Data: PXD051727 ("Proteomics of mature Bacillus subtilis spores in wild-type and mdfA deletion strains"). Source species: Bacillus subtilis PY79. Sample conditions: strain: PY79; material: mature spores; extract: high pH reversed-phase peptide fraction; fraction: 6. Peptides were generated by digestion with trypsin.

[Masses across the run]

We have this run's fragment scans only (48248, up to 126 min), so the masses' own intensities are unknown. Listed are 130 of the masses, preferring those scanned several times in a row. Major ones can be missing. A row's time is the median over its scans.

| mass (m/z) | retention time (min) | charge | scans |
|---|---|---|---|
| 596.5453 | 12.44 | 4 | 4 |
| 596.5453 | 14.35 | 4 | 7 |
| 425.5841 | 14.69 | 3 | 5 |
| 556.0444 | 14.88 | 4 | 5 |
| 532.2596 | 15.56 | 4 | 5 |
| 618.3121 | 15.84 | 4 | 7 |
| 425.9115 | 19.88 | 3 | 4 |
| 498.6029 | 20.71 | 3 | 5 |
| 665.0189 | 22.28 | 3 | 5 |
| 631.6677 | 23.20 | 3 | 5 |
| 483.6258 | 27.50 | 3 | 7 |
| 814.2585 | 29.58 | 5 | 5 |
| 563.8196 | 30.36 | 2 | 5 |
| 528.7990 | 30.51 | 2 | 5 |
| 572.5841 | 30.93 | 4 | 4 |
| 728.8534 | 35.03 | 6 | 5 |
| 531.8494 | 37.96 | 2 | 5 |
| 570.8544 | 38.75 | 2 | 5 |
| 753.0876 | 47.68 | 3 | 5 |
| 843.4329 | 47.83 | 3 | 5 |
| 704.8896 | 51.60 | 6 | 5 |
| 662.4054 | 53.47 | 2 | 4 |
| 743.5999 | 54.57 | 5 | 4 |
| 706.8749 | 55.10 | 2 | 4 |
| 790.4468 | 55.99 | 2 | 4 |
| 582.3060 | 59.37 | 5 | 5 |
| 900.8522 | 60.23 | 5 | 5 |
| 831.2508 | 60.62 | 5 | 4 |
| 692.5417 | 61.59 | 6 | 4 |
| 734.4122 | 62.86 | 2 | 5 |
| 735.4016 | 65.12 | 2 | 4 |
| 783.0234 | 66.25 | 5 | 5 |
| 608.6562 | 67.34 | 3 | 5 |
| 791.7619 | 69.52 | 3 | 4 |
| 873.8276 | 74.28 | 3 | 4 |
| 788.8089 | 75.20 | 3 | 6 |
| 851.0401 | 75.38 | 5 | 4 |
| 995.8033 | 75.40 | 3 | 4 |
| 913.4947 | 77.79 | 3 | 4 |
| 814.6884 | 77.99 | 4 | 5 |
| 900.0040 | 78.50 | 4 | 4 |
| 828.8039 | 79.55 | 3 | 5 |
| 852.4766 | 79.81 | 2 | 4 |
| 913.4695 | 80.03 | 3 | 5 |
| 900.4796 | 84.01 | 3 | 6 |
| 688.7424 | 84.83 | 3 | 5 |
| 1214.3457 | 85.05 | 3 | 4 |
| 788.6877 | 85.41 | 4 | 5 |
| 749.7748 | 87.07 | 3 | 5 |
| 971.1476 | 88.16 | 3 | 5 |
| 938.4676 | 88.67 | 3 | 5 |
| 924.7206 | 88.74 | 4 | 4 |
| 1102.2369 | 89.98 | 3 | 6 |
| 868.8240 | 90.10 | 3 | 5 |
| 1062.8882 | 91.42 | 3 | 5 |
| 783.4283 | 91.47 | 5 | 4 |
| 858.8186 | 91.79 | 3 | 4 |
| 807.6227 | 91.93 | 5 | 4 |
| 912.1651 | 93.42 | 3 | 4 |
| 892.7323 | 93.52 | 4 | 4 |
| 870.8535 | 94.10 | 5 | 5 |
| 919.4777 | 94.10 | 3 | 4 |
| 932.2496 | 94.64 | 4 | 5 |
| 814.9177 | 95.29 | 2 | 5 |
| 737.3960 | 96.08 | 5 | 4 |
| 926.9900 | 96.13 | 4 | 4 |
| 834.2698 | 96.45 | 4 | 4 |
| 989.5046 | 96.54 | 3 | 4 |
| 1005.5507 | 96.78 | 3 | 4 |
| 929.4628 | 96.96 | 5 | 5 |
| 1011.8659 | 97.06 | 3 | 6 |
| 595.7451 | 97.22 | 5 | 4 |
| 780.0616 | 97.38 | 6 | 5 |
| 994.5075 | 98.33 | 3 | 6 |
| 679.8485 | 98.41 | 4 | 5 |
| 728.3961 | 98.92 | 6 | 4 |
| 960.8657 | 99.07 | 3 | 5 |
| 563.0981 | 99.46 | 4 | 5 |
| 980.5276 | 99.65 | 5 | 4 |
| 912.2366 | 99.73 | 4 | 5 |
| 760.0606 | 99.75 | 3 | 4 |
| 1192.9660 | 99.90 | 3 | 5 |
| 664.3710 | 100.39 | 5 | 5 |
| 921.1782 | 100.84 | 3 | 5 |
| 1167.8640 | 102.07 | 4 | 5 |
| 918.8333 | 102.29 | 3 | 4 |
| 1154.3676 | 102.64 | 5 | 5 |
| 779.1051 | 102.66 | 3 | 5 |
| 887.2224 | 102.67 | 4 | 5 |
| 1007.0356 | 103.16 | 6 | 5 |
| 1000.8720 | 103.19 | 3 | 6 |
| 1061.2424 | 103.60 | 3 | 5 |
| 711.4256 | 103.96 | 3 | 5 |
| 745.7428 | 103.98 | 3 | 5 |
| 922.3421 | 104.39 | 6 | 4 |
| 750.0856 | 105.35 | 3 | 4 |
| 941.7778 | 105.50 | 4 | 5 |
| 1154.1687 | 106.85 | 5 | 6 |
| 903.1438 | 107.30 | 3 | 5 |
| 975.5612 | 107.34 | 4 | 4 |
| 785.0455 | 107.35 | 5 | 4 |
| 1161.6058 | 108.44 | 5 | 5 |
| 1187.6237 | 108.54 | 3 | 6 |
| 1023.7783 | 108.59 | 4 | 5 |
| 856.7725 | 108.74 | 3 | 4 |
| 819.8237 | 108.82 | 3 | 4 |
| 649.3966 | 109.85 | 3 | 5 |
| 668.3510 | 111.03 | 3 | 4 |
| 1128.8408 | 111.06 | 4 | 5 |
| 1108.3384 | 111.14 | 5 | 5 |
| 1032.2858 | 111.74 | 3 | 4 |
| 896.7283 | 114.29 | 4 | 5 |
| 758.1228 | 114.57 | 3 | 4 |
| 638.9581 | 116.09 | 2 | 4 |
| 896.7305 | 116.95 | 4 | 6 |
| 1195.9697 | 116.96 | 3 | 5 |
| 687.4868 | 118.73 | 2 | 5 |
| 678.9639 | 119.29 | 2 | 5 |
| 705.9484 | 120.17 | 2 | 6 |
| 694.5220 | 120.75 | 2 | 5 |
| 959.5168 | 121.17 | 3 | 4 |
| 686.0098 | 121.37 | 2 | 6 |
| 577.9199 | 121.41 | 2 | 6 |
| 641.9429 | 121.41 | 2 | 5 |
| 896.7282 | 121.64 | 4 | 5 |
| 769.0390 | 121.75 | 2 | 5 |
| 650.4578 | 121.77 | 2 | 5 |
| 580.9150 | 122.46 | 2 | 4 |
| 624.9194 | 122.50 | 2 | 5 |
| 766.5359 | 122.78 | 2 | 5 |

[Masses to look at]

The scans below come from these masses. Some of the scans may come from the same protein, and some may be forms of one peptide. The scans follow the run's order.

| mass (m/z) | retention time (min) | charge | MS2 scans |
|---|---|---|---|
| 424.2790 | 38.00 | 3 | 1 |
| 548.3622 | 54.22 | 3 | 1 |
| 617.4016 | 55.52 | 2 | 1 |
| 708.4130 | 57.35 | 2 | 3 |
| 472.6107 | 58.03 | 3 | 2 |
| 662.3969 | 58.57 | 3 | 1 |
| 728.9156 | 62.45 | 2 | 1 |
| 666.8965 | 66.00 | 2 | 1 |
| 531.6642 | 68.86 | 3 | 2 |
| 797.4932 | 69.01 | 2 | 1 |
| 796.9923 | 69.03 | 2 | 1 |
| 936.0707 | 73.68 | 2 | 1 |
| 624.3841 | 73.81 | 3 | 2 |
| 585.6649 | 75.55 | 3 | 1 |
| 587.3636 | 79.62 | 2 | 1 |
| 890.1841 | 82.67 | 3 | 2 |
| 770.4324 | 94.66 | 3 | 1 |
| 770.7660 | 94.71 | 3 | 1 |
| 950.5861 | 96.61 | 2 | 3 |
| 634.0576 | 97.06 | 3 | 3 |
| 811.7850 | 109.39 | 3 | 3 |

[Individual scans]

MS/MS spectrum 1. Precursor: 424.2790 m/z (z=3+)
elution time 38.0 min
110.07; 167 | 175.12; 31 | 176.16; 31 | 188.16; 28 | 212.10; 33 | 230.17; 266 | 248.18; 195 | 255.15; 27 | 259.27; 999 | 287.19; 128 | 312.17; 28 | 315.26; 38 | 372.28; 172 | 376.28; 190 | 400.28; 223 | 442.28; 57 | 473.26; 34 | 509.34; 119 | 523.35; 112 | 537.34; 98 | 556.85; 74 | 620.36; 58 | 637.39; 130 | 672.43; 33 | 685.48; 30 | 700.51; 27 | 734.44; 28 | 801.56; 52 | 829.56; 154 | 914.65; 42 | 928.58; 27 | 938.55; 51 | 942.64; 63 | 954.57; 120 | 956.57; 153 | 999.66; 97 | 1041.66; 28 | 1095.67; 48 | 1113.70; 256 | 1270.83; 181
Possible peptides: {"[TMT6plex]-IK[TMT6plex]ELGPR": 0.90}
Ion assignments: 175.12 y1, 442.28 y4, 928.58 y6, 700.51 b2, 829.56 b3, 942.64 b4, 999.66 b5, 255.15 y2-17, 312.17 y3-17, 315.26 a1, 801.56 a3, 914.65 a4, 1270.83 prec, 230.17 tag ion

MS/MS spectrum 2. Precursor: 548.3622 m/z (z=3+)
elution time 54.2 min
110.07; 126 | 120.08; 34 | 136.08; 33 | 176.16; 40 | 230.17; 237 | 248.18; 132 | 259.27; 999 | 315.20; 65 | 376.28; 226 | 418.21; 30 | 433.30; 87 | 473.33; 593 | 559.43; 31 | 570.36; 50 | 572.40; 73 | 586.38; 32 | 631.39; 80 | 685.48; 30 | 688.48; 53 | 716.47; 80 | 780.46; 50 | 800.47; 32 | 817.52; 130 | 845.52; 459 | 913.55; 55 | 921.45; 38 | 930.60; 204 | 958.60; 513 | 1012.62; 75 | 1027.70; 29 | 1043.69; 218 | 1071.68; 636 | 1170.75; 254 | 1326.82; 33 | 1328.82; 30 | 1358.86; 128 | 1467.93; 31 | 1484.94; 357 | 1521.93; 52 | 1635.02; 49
Possible peptides: {"[TMT6plex]-K[TMT6plex]EELLVPK[TMT6plex]": 0.99}
Ion assignments: 376.28 y1, 473.33 y2, 572.40 y3, 685.48 y4, 716.47 b2, 845.52 b3, 958.60 b4, 1071.68 b5, 1170.75 b6, 559.43 a1, 688.48 a2, 817.52 a3, 930.60 a4, 1043.69 a5, 230.17 tag ion

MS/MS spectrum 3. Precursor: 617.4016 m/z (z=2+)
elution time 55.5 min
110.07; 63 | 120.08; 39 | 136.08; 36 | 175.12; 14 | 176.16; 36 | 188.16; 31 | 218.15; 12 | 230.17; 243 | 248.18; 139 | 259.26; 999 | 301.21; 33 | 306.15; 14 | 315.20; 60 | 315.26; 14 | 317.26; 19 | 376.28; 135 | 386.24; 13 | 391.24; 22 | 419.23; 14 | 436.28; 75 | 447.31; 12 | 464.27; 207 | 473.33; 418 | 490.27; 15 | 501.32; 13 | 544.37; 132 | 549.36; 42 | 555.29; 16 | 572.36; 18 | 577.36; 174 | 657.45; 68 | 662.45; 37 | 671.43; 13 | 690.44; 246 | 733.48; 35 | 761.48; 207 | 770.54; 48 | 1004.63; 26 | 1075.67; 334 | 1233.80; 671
Possible peptides: {"[TMT6plex]-AISIFPK[TMT6plex]": 0.35, "none of these": 0.65}
Ion assignments: 376.28 y1, 473.33 y2, 733.48 y4, 301.21 b1, 501.32 b3, 761.48 b5, 1233.80 prec, 120.08 imm(F), 230.17 tag ion

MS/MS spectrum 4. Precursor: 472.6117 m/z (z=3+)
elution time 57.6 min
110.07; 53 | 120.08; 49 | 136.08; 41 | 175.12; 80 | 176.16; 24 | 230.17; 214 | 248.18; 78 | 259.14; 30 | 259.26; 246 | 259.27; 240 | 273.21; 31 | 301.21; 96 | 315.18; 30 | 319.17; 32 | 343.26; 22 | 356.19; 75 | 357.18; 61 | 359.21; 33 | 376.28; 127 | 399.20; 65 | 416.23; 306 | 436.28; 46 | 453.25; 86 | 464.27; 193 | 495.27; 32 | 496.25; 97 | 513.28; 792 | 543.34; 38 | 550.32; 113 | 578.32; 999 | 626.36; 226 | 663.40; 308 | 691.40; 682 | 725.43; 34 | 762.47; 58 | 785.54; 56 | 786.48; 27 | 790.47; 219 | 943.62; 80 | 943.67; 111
Possible peptides: {"[TMT6plex]-AYNLVIPPSGR": 0.99}
Ion assignments: 175.12 y1, 319.17 y3, 416.23 y4, 513.28 y5, 626.36 y6, 725.43 y7, 301.21 b1, 464.27 b2, 578.32 b3, 691.40 b4, 790.47 b5, 399.20 y4-17, 495.27 y5-18, 496.25 y5-17, 273.21 a1, 436.28 a2, 550.32 a3, 663.40 a4, 762.47 a5, 136.08 imm(Y), 230.17 tag ion

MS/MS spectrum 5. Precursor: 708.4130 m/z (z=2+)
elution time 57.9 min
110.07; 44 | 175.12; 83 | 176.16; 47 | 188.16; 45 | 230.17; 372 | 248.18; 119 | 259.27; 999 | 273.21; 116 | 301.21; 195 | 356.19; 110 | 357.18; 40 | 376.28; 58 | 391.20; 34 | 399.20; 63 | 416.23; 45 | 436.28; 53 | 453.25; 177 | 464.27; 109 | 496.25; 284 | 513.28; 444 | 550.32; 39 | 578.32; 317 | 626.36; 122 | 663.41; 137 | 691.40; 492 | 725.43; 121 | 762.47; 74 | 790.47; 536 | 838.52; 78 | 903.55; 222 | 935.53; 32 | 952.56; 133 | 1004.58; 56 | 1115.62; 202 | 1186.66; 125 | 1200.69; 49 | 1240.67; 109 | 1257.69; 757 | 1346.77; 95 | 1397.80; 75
Same neutral mass as scan 4, in a different charge state and at about the same time. Recurring here: that scan's b3, b4, b5, y1, y4, y5, y6 and y7.
Possible peptides: {"[TMT6plex]-AYNLVIPPSGR": 0.99}
Ion assignments: 175.12 y1, 416.23 y4, 513.28 y5, 626.36 y6, 725.43 y7, 838.52 y8, 952.56 y9, 1115.62 y10, 301.21 b1, 464.27 b2, 578.32 b3, 691.40 b4, 790.47 b5, 903.55 b6, 399.20 y4-17, 496.25 y5-17, 935.53 y9-17, 273.21 a1, 436.28 a2, 550.32 a3, 663.41 a4, 762.47 a5, 391.20 internal YNL, 230.17 tag ion

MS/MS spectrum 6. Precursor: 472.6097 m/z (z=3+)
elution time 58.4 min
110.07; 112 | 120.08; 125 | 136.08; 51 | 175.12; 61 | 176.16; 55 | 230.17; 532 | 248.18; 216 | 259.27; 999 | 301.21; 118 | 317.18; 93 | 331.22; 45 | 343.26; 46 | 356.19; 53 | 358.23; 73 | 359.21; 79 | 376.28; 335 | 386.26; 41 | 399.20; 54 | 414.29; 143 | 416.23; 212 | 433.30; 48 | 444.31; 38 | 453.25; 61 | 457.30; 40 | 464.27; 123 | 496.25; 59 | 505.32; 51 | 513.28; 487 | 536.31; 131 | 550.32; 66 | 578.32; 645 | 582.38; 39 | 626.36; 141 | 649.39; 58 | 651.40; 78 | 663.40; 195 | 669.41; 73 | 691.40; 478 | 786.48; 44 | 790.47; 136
Same neutral mass as scan 5, at another charge. Shared peaks include scan 5's b2, b3, b4, b5, y1, y4, y5 and y6.
Possible peptides: {"[TMT6plex]-AYNLVIPPSGR": 0.99}
Ion assignments: 175.12 y1, 416.23 y4, 513.28 y5, 626.36 y6, 301.21 b1, 464.27 b2, 578.32 b3, 691.40 b4, 790.47 b5, 399.20 y4-17, 496.25 y5-17, 550.32 a3, 663.40 a4, 136.08 imm(Y), 230.17 tag ion

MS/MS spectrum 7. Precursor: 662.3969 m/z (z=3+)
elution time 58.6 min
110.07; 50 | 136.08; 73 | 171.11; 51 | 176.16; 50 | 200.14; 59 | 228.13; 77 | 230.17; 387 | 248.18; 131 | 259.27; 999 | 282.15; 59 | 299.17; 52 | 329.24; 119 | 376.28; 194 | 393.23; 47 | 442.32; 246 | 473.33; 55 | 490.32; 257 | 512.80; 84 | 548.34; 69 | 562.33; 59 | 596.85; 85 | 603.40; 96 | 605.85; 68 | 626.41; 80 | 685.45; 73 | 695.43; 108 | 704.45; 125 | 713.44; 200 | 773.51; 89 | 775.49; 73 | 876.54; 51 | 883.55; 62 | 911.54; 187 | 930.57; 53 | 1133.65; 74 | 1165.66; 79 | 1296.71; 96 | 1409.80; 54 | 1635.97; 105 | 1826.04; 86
Possible peptides: {"[TMT6plex]-VLPSSPTPTTATINK[TMT6plex]": 0.99}
Ion assignments: 376.28 y1, 490.32 y2, 603.40 y3, 704.45 y4, 775.49 y5, 876.54 y6, 329.24 b1, 442.32 b2, 626.41 b4, 713.44 b5, 911.54 b7, 695.43 b5-18, 685.45 a5, 883.55 a7, 230.17 tag ion

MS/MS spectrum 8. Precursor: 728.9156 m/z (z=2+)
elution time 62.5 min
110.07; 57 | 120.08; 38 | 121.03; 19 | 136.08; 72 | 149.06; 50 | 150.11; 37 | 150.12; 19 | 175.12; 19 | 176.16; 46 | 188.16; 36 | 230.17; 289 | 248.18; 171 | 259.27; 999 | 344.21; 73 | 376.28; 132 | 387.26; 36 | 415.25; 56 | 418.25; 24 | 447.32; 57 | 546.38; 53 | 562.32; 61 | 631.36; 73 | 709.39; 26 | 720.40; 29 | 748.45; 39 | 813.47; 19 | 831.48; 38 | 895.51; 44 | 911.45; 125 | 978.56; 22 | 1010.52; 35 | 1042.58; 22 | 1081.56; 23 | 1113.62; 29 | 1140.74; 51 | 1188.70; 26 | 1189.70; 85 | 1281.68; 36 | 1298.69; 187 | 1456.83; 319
Possible peptides: {"[TMT6plex]-NAFFSDVAK[TMT6plex]": 0.99}
Ion assignments: 376.28 y1, 447.32 y2, 546.38 y3, 748.45 y5, 895.51 y6, 1042.58 y7, 1113.62 y8, 344.21 b1, 415.25 b2, 562.32 b3, 709.39 b4, 911.45 b6, 1010.52 b7, 1081.56 b8, 387.26 a2, 720.40 prec-17^2+, 1456.83 prec, 120.08 imm(F), 230.17 tag ion
Likely also present: [TMT6plex]-TSVNLSYPIGEYK[TMT6plex]PR (3+, m/z 728.08): 175.12 y1, 418.25 b2, 631.36 b4, 831.48 b6, 978.56 y6, 1188.70 y8

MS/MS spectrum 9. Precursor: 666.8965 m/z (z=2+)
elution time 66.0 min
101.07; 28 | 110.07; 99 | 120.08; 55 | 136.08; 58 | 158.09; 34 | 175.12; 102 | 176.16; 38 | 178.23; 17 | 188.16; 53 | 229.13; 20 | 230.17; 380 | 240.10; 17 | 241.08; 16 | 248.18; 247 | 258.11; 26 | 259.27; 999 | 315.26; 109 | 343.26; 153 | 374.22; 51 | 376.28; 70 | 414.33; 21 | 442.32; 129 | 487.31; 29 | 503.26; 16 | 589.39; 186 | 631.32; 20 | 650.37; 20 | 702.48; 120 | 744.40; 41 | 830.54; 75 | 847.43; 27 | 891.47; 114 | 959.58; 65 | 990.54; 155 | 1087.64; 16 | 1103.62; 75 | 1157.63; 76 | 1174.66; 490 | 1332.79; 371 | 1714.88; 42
Possible peptides: {"[TMT6plex]-LVFLQEQAR": 0.99}
Ion assignments: 175.12 y1, 374.22 y3, 503.26 y4, 631.32 y5, 744.40 y6, 891.47 y7, 990.54 y8, 343.26 b1, 442.32 b2, 589.39 b3, 702.48 b4, 830.54 b5, 959.58 b6, 1087.64 b7, 158.09 y1-17, 229.13 y2-17, 315.26 a1, 414.33 a2, 1332.79 prec, 101.07 imm(Q), 120.08 imm(F), 230.17 tag ion

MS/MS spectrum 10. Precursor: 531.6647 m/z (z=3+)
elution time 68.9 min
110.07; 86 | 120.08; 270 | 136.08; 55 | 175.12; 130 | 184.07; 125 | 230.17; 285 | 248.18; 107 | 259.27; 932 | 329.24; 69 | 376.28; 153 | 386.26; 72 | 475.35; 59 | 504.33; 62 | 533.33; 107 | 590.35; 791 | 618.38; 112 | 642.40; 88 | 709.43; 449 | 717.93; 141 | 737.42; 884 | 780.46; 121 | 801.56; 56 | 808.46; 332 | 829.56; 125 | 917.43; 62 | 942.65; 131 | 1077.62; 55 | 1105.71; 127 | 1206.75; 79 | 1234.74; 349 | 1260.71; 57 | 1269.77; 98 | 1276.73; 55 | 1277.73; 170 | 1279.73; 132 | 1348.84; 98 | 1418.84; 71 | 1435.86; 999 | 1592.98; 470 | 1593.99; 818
Possible peptides: {"[TMT6plex]-LK[TMT6plex]ELYELAR": 0.90}
Ion assignments: 175.12 y1, 829.56 b3, 942.65 b4, 1105.71 b5, 1234.74 b6, 1418.84 b8, 801.56 a3, 1206.75 a6, 1592.98 prec, 136.08 imm(Y), 230.17 tag ion, 1593.99 prec isotope

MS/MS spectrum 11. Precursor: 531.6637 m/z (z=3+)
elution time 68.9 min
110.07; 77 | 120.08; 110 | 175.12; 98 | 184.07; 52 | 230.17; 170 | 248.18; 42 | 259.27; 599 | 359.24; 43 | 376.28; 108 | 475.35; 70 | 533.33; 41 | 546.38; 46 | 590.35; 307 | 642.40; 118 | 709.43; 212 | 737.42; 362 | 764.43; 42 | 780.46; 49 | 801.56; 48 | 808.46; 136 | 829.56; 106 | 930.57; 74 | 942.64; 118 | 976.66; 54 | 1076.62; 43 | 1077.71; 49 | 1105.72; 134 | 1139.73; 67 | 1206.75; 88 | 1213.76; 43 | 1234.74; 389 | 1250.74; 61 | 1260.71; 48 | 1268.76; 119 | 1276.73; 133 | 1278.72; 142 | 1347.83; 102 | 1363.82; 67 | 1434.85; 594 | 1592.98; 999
The same precursor as scan 10 and at about the same time. Shared peaks include scan 10's b3, b4, b5, b6 and y1.
Possible peptides: {"[TMT6plex]-LK[TMT6plex]ELYELAR": 0.99}
Ion assignments: 175.12 y1, 359.24 y3, 764.43 y6, 1250.74 y8, 829.56 b3, 942.64 b4, 1105.72 b5, 1234.74 b6, 1347.83 b7, 801.56 a3, 1077.71 a5, 1206.75 a6, 1592.98 prec, 230.17 tag ion

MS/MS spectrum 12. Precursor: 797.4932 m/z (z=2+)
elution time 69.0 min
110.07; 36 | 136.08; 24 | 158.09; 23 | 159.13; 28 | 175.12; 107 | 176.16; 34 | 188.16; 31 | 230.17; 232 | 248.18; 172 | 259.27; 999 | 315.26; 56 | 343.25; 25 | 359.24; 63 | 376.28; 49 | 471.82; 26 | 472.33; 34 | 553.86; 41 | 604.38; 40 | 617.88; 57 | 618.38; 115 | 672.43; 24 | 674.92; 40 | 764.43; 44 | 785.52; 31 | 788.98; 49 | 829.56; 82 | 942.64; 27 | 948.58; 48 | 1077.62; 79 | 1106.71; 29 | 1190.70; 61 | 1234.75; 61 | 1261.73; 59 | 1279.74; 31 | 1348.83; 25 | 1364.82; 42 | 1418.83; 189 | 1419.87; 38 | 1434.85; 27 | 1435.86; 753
Possible peptides: {"[TMT6plex]-LK[TMT6plex]ELYELAR as its M+1 isotope": 0.98}
Ion assignments: 175.12 y1, 359.24 y3, 764.43 y6, 343.25 b1, 829.56 b3, 942.64 b4, 471.82 b4^2+, 1234.75 b6, 617.88 b6^2+, 158.09 y1-17, 315.26 a1, 136.08 imm(Y), 230.17 tag ion, 472.33 b4^2+ isotope, 618.38 b6^2+ isotope

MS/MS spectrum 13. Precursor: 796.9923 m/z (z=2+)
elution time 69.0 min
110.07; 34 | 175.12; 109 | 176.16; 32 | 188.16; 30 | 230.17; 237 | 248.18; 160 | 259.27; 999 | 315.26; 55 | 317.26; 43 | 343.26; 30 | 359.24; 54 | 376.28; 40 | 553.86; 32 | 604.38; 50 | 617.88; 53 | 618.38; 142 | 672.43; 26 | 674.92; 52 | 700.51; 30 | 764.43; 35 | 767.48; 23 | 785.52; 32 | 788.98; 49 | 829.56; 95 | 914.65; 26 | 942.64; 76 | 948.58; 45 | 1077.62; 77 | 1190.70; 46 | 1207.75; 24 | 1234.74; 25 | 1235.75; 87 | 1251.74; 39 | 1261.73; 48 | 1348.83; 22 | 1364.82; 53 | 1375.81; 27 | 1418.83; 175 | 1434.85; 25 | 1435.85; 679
The same neutral mass as scan 11, at another charge and at about the same time. Shared peaks include that scan's b3, b4, b6, y1, y3 and y6.
Possible peptides: {"[TMT6plex]-LK[TMT6plex]ELYELAR": 0.90}
Ion assignments: 175.12 y1, 359.24 y3, 764.43 y6, 343.26 b1, 700.51 b2, 829.56 b3, 942.64 b4, 1234.74 b6, 617.88 b6^2+, 315.26 a1, 914.65 a4, 230.17 tag ion

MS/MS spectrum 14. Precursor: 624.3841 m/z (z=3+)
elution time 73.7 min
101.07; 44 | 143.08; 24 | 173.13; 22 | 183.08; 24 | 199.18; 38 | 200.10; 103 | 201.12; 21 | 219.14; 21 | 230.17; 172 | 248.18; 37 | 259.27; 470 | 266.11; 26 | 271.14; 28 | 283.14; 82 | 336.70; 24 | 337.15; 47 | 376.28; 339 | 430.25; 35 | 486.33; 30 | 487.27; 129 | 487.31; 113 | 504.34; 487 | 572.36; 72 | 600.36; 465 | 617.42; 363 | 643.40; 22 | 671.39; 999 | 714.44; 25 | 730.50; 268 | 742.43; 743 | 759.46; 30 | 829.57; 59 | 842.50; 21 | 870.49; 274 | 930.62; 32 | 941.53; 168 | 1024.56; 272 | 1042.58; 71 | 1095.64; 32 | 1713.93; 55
Possible peptides: {"[TMT6plex]-AEGIAAQATVLIQK[TMT6plex]": 0.99}
Ion assignments: 376.28 y1, 504.34 y2, 617.42 y3, 730.50 y4, 829.57 y5, 930.62 y6, 430.25 b2, 487.27 b3, 600.36 b4, 671.39 b5, 742.43 b6, 870.49 b7, 941.53 b8, 1042.58 b9, 486.33 y2-18, 487.31 y2-17, 1024.56 b9-18, 572.36 a4, 643.40 a5, 714.44 a6, 842.50 a7, 143.08 internal AA, 173.13 internal TV-28, 200.10 internal AQ, 201.12 internal TV, 271.14 internal AAQ, 101.07 imm(Q), 230.17 tag ion

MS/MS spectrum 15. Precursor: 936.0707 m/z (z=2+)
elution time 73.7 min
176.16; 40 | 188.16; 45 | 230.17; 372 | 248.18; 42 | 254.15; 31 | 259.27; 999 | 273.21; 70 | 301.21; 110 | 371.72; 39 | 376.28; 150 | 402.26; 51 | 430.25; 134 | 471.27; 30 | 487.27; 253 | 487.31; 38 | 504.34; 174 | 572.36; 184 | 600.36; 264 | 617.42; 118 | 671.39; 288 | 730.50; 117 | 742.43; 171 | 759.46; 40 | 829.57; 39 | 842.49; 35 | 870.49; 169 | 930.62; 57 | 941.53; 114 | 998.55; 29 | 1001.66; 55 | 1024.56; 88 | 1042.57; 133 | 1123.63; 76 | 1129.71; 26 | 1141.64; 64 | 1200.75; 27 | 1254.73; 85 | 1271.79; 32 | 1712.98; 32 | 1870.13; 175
The same neutral mass as scan 14, at another charge and at about the same time. The peaks in common include that scan's b8, b9, y1, y2, y3, y4, y5 and y6.
Possible peptides: {"[TMT6plex]-AEGIAAQATVLIQK[TMT6plex]": 0.99}
Ion assignments: 376.28 y1, 504.34 y2, 617.42 y3, 730.50 y4, 829.57 y5, 930.62 y6, 1001.66 y7, 1129.71 y8, 1200.75 y9, 1271.79 y10, 301.21 b1, 430.25 b2, 487.27 b3, 600.36 b4, 671.39 b5, 742.43 b6, 870.49 b7, 941.53 b8, 1042.57 b9, 1141.64 b10, 1254.73 b11, 487.31 y2-17, 1024.56 b9-18, 1123.63 b10-18, 273.21 a1, 402.26 a2, 572.36 a4, 842.49 a7, 230.17 tag ion

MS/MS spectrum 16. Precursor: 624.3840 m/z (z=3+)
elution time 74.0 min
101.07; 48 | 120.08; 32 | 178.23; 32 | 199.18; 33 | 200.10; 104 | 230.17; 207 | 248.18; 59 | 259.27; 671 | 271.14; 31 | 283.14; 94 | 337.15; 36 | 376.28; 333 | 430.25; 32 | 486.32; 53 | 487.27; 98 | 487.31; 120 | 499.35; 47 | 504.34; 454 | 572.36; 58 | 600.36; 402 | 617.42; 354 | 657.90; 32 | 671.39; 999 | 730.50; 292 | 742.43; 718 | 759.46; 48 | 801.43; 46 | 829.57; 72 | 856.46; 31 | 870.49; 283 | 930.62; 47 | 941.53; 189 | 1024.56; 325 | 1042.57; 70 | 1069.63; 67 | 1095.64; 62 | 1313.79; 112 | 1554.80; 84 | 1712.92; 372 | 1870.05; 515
Same precursor as scan 14 and at about the same time. Recurring here: scan 14's b8, b9, y1, y2, y3, y4, y5 and y6.
Possible peptides: {"[TMT6plex]-AEGIAAQATVLIQK[TMT6plex]": 0.99}
Ion assignments: 376.28 y1, 504.34 y2, 617.42 y3, 730.50 y4, 829.57 y5, 930.62 y6, 430.25 b2, 487.27 b3, 600.36 b4, 671.39 b5, 742.43 b6, 870.49 b7, 941.53 b8, 1042.57 b9, 486.32 y2-18, 487.31 y2-17, 1024.56 b9-18, 572.36 a4, 200.10 internal AQ, 271.14 internal AAQ, 101.07 imm(Q), 230.17 tag ion

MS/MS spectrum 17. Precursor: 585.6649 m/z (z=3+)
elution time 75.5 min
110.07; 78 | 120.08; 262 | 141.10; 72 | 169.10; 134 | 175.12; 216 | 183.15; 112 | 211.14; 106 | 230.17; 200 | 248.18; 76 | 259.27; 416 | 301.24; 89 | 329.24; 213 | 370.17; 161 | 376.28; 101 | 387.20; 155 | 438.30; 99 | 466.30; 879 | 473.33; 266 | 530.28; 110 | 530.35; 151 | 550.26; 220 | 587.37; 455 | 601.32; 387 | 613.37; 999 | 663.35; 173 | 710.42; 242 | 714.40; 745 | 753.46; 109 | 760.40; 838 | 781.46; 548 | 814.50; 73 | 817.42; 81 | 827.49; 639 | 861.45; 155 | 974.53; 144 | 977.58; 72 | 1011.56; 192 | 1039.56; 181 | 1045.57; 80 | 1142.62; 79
Possible peptides: {"[TMT6plex]-VHFPALTPLYPDR": 0.99}
Ion assignments: 175.12 y1, 387.20 y3, 550.26 y4, 663.35 y5, 760.40 y6, 861.45 y7, 974.53 y8, 1045.57 y9, 1142.62 y10, 329.24 b1, 466.30 b2, 613.37 b3, 710.42 b4, 781.46 b5, 370.17 y3-17, 977.58 b7-18, 301.24 a1, 438.30 a2, 753.46 a5, 141.10 internal PA-28, 169.10 internal PA, 183.15 internal PL-28, 211.14 internal PL, 110.07 imm(H), 120.08 imm(F), 230.17 tag ion

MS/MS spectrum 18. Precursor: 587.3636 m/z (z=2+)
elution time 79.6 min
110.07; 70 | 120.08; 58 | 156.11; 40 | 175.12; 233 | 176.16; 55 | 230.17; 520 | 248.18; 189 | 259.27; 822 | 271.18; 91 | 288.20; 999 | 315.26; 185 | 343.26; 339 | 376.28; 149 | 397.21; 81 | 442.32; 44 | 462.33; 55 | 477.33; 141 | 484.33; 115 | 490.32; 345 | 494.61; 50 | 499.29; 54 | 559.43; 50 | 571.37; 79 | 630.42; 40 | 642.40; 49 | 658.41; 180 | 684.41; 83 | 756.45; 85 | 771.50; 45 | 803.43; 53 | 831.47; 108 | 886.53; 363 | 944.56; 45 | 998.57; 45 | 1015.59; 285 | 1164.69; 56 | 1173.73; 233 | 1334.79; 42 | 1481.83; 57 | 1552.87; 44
Possible peptides: {"[TMT6plex]-IFPAIDIR": 0.99}
Ion assignments: 175.12 y1, 288.20 y2, 684.41 y6, 831.47 y7, 343.26 b1, 490.32 b2, 658.41 b4, 771.50 b5, 886.53 b6, 271.18 y2-17, 499.29 y4-17, 315.26 a1, 462.33 a2, 630.42 a4, 1173.73 prec, 397.21 internal PAID, 120.08 imm(F), 230.17 tag ion

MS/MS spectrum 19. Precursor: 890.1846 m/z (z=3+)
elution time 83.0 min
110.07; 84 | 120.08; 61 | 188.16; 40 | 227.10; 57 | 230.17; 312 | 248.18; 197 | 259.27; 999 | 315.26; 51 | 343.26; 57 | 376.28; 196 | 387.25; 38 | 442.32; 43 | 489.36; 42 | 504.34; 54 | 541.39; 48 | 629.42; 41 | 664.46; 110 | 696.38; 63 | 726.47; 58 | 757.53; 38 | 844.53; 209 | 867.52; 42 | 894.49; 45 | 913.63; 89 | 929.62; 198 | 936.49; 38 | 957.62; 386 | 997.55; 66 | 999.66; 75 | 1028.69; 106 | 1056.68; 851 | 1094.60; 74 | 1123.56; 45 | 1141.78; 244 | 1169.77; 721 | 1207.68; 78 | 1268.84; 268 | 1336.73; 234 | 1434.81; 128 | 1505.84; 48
Possible peptides: {"[TMT6plex]-K[TMT6plex]LGIEGLVVIGGDGSYM[Oxidation]GAK[TMT6plex] as its M+1 isotope": 0.75, "none of these": 0.25}
Ion assignments: 376.28 y1, 504.34 y3, 757.53 b3, 999.66 b5, 1056.68 b6, 1169.77 b7, 1268.84 b8, 894.49 y7-64, 1123.56 y10-64, 1028.69 a6, 1141.78 a7, 230.17 tag ion

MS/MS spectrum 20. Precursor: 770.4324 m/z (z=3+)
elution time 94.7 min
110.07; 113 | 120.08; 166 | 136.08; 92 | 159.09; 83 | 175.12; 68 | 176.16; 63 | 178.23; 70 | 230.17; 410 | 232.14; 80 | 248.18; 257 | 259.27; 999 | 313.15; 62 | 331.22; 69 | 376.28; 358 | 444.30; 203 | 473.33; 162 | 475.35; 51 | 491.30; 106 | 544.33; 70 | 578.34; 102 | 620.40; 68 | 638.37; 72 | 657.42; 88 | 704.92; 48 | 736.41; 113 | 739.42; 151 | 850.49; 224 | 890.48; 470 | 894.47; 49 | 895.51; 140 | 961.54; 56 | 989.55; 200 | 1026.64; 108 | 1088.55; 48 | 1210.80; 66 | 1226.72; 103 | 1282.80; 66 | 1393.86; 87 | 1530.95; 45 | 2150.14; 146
Possible peptides: {"[TMT6plex]-TIPFSDVPTNLGVTFDK[TMT6plex]": 0.99}
Ion assignments: 376.28 y1, 491.30 y2, 638.37 y3, 739.42 y4, 895.51 y6, 331.22 b1, 444.30 b2, 890.48 b6, 989.55 b7, 313.15 internal PTN, 120.08 imm(F), 230.17 tag ion

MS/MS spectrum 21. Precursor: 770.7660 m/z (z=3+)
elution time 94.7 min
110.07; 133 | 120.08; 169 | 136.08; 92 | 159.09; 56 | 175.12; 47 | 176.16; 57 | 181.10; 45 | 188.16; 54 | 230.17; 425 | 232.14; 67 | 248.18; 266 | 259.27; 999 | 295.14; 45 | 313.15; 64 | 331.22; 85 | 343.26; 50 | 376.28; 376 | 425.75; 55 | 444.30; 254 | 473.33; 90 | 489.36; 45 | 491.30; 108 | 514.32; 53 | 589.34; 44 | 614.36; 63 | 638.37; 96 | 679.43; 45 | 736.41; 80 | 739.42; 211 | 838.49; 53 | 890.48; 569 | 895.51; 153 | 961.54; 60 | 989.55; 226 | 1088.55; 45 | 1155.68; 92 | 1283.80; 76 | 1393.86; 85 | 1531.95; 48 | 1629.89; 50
Possible peptides: {"[TMT6plex]-TIPFSDVPTNLGVTFDK[TMT6plex] as its M+1 isotope": 0.99}
Ion assignments: 376.28 y1, 491.30 y2, 638.37 y3, 739.42 y4, 838.49 y5, 895.51 y6, 331.22 b1, 444.30 b2, 890.48 b6, 989.55 b7, 295.14 internal PTN-18, 313.15 internal PTN, 120.08 imm(F), 230.17 tag ion

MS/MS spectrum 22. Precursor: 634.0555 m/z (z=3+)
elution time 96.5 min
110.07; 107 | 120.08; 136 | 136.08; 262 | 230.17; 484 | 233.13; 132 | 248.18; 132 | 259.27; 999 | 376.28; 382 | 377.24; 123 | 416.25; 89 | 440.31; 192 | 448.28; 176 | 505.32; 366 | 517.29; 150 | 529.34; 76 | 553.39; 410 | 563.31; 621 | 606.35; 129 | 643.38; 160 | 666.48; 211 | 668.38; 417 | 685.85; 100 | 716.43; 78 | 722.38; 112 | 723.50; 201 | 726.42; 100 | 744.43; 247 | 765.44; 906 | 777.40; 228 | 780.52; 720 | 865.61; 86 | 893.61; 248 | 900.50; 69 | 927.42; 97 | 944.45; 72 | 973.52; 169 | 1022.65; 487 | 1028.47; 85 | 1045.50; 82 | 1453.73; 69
Possible peptides: {"[TMT6plex]-PLIIGGIEIPYEK[TMT6plex]": 0.99}
Ion assignments: 376.28 y1, 505.32 y2, 668.38 y3, 765.44 y4, 440.31 b2, 553.39 b3, 666.48 b4, 723.50 b5, 780.52 b6, 893.61 b7, 1022.65 b8, 865.61 a7, 136.08 imm(Y), 230.17 tag ion

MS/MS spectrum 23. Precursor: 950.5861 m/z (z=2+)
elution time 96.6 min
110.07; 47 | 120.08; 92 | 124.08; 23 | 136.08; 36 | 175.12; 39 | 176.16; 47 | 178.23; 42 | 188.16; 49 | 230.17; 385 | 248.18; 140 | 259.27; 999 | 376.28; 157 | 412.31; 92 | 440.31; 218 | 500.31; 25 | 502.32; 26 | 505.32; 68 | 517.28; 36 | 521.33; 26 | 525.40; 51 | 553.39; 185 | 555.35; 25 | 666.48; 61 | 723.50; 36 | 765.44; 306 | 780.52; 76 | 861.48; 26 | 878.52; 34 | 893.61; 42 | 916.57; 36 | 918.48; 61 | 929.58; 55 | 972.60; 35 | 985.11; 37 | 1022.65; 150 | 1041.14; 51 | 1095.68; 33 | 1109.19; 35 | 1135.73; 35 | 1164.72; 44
The same neutral mass as scan 22, at another charge and at about the same time. The peaks in common include that scan's b4, b5, b6, b7, b8, y1, y2 and y4.
Possible peptides: {"[TMT6plex]-PLIIGGIEIPYEK[TMT6plex]": 0.99}
Ion assignments: 376.28 y1, 505.32 y2, 765.44 y4, 878.52 y5, 440.31 b2, 553.39 b3, 666.48 b4, 723.50 b5, 780.52 b6, 893.61 b7, 1022.65 b8, 1135.73 b9, 412.31 a2, 525.40 a3, 136.08 imm(Y), 230.17 tag ion

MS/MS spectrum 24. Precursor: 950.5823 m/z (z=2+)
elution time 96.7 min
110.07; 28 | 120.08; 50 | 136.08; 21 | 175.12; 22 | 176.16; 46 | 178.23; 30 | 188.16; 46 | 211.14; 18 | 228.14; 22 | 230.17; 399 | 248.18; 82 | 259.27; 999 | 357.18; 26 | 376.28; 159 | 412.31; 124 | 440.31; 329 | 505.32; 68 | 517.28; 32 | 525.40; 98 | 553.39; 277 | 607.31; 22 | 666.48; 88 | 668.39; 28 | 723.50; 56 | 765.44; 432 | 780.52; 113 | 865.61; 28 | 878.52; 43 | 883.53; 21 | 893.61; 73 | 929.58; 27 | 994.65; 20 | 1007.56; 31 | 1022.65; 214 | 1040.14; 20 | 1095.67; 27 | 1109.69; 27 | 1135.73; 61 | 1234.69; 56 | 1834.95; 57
The same neutral mass as scan 22, in a different charge state and at about the same time. Shared peaks include scan 22's b5, b6, b7, b8, y1, y2, y3 and y4.
Possible peptides: {"[TMT6plex]-PLIIGGIEIPYEK[TMT6plex]": 0.99}
Ion assignments: 376.28 y1, 505.32 y2, 668.39 y3, 765.44 y4, 878.52 y5, 1007.56 y6, 1234.69 y9, 440.31 b2, 553.39 b3, 666.48 b4, 723.50 b5, 780.52 b6, 893.61 b7, 1022.65 b8, 1135.73 b9, 412.31 a2, 525.40 a3, 865.61 a7, 994.65 a8, 211.14 internal IP, 228.14 internal IGG, 357.18 internal GGIE, 136.08 imm(Y), 230.17 tag ion

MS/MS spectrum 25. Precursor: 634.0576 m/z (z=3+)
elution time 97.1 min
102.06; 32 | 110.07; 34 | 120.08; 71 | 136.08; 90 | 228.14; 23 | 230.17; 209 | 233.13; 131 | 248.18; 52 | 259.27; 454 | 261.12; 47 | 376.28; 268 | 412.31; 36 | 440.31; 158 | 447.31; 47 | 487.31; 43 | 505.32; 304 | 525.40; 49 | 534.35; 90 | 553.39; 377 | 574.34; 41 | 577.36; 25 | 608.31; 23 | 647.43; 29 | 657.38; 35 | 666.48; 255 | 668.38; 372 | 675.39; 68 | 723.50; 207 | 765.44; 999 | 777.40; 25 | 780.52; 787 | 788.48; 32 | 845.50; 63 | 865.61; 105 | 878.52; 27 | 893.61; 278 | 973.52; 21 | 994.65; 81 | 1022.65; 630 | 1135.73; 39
The same neutral mass as scan 24, in a different charge state and at about the same time. The peaks in common include that scan's b7, b8, b9, y1, y2, y3, y4 and y5.
Possible peptides: {"[TMT6plex]-PLIIGGIEIPYEK[TMT6plex]": 0.99}
Ion assignments: 376.28 y1, 505.32 y2, 668.38 y3, 765.44 y4, 878.52 y5, 440.31 b2, 553.39 b3, 666.48 b4, 723.50 b5, 780.52 b6, 893.61 b7, 1022.65 b8, 1135.73 b9, 487.31 y2-18, 412.31 a2, 525.40 a3, 865.61 a7, 994.65 a8, 228.14 internal IGG, 233.13 internal PY-28, 261.12 internal PY, 102.06 imm(E), 136.08 imm(Y), 230.17 tag ion

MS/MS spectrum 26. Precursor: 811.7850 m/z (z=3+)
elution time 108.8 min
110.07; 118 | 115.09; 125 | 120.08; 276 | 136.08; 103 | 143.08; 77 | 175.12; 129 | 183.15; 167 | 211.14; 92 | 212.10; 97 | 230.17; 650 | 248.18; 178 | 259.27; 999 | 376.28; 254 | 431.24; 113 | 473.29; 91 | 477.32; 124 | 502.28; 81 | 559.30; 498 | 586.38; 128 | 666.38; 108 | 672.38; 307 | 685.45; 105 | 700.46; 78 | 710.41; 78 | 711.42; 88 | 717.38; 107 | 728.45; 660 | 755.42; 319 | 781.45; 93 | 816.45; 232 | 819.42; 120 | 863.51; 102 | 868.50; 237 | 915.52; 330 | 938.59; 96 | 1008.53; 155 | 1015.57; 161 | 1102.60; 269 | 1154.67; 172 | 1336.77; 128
Possible peptides: {"[TMT6plex]-GEPFGVVPNIM[Oxidation]AIAESVTK[TMT6plex]": 0.90}
Ion assignments: 376.28 y1, 477.32 y2, 863.51 y6, 717.38 b5, 816.45 b6, 915.52 b7, 120.08 imm(F), 230.17 tag ion

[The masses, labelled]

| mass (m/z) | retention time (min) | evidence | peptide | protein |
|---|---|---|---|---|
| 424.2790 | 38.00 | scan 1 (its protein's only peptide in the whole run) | [TMT6plex]-IK[TMT6plex]ELGPR | sigB (rests on one peptide) |
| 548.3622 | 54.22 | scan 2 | [TMT6plex]-K[TMT6plex]EELLVPK[TMT6plex] | rho |
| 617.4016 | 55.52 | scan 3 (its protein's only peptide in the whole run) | [TMT6plex]-AISIFPK[TMT6plex] (only a guess) | yvfT, if the peptide is right (rests on one peptide) |
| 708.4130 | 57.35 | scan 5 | [TMT6plex]-AYNLVIPPSGR | rho |
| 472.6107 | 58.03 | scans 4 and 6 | [TMT6plex]-AYNLVIPPSGR | rho |
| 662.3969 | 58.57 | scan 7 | [TMT6plex]-VLPSSPTPTTATINK[TMT6plex] | dynA |
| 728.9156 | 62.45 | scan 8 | [TMT6plex]-NAFFSDVAK[TMT6plex] | dynA |
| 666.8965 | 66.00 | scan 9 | [TMT6plex]-LVFLQEQAR | dynA |
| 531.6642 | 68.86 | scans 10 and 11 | [TMT6plex]-LK[TMT6plex]ELYELAR | rho |
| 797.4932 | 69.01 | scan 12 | [TMT6plex]-LK[TMT6plex]ELYELAR as its M+1 isotope | rho |
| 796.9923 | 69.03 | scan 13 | [TMT6plex]-LK[TMT6plex]ELYELAR | rho |
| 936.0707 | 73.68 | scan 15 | [TMT6plex]-AEGIAAQATVLIQK[TMT6plex] | ispF |
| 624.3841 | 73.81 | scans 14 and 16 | [TMT6plex]-AEGIAAQATVLIQK[TMT6plex] | ispF |
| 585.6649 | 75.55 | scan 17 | [TMT6plex]-VHFPALTPLYPDR | rho |
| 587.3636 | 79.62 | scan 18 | [TMT6plex]-IFPAIDIR | rho |
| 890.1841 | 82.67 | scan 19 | [TMT6plex]-K[TMT6plex]LGIEGLVVIGGDGSYM[Oxidation]GAK[TMT6plex] as its M+1 isotope (uncertain) | pfkA, if the peptide is right |
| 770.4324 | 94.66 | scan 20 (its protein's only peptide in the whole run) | [TMT6plex]-TIPFSDVPTNLGVTFDK[TMT6plex] | ywhL (rests on one peptide) |
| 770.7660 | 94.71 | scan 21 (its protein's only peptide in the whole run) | [TMT6plex]-TIPFSDVPTNLGVTFDK[TMT6plex] as its M+1 isotope | ywhL (rests on one peptide) |
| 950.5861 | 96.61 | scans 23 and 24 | [TMT6plex]-PLIIGGIEIPYEK[TMT6plex] | ispF |
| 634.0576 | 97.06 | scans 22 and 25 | [TMT6plex]-PLIIGGIEIPYEK[TMT6plex] | ispF |
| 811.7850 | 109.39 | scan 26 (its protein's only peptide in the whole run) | [TMT6plex]-GEPFGVVPNIM[Oxidation]AIAESVTK[TMT6plex] | tdk (rests on one peptide) |

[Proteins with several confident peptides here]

- Scans 2, 4, 5, 6, 10, 11, 12, 13, 17 and 18: 5 peptides of Transcription termination factor Rho (rho, Q03222). These scans cover residues 14-22, 133-145, 272-282, 353-360 and 366-373 of its 427 residues.
- Scans 7, 8 and 9: 3 peptides of Dynamin-like protein A (dynA, P54159). These scans cover residues 379-387, 498-506 and 637-651 of its 1193 residues.
- Scans 14, 15, 16, 22, 23, 24 and 25: 2 peptides of 2-C-methyl-D-erythritol 2,4-cyclodiphosphate synthase (ispF, Q06756). These scans cover residues 18-30 and 144-157 of its 158 residues.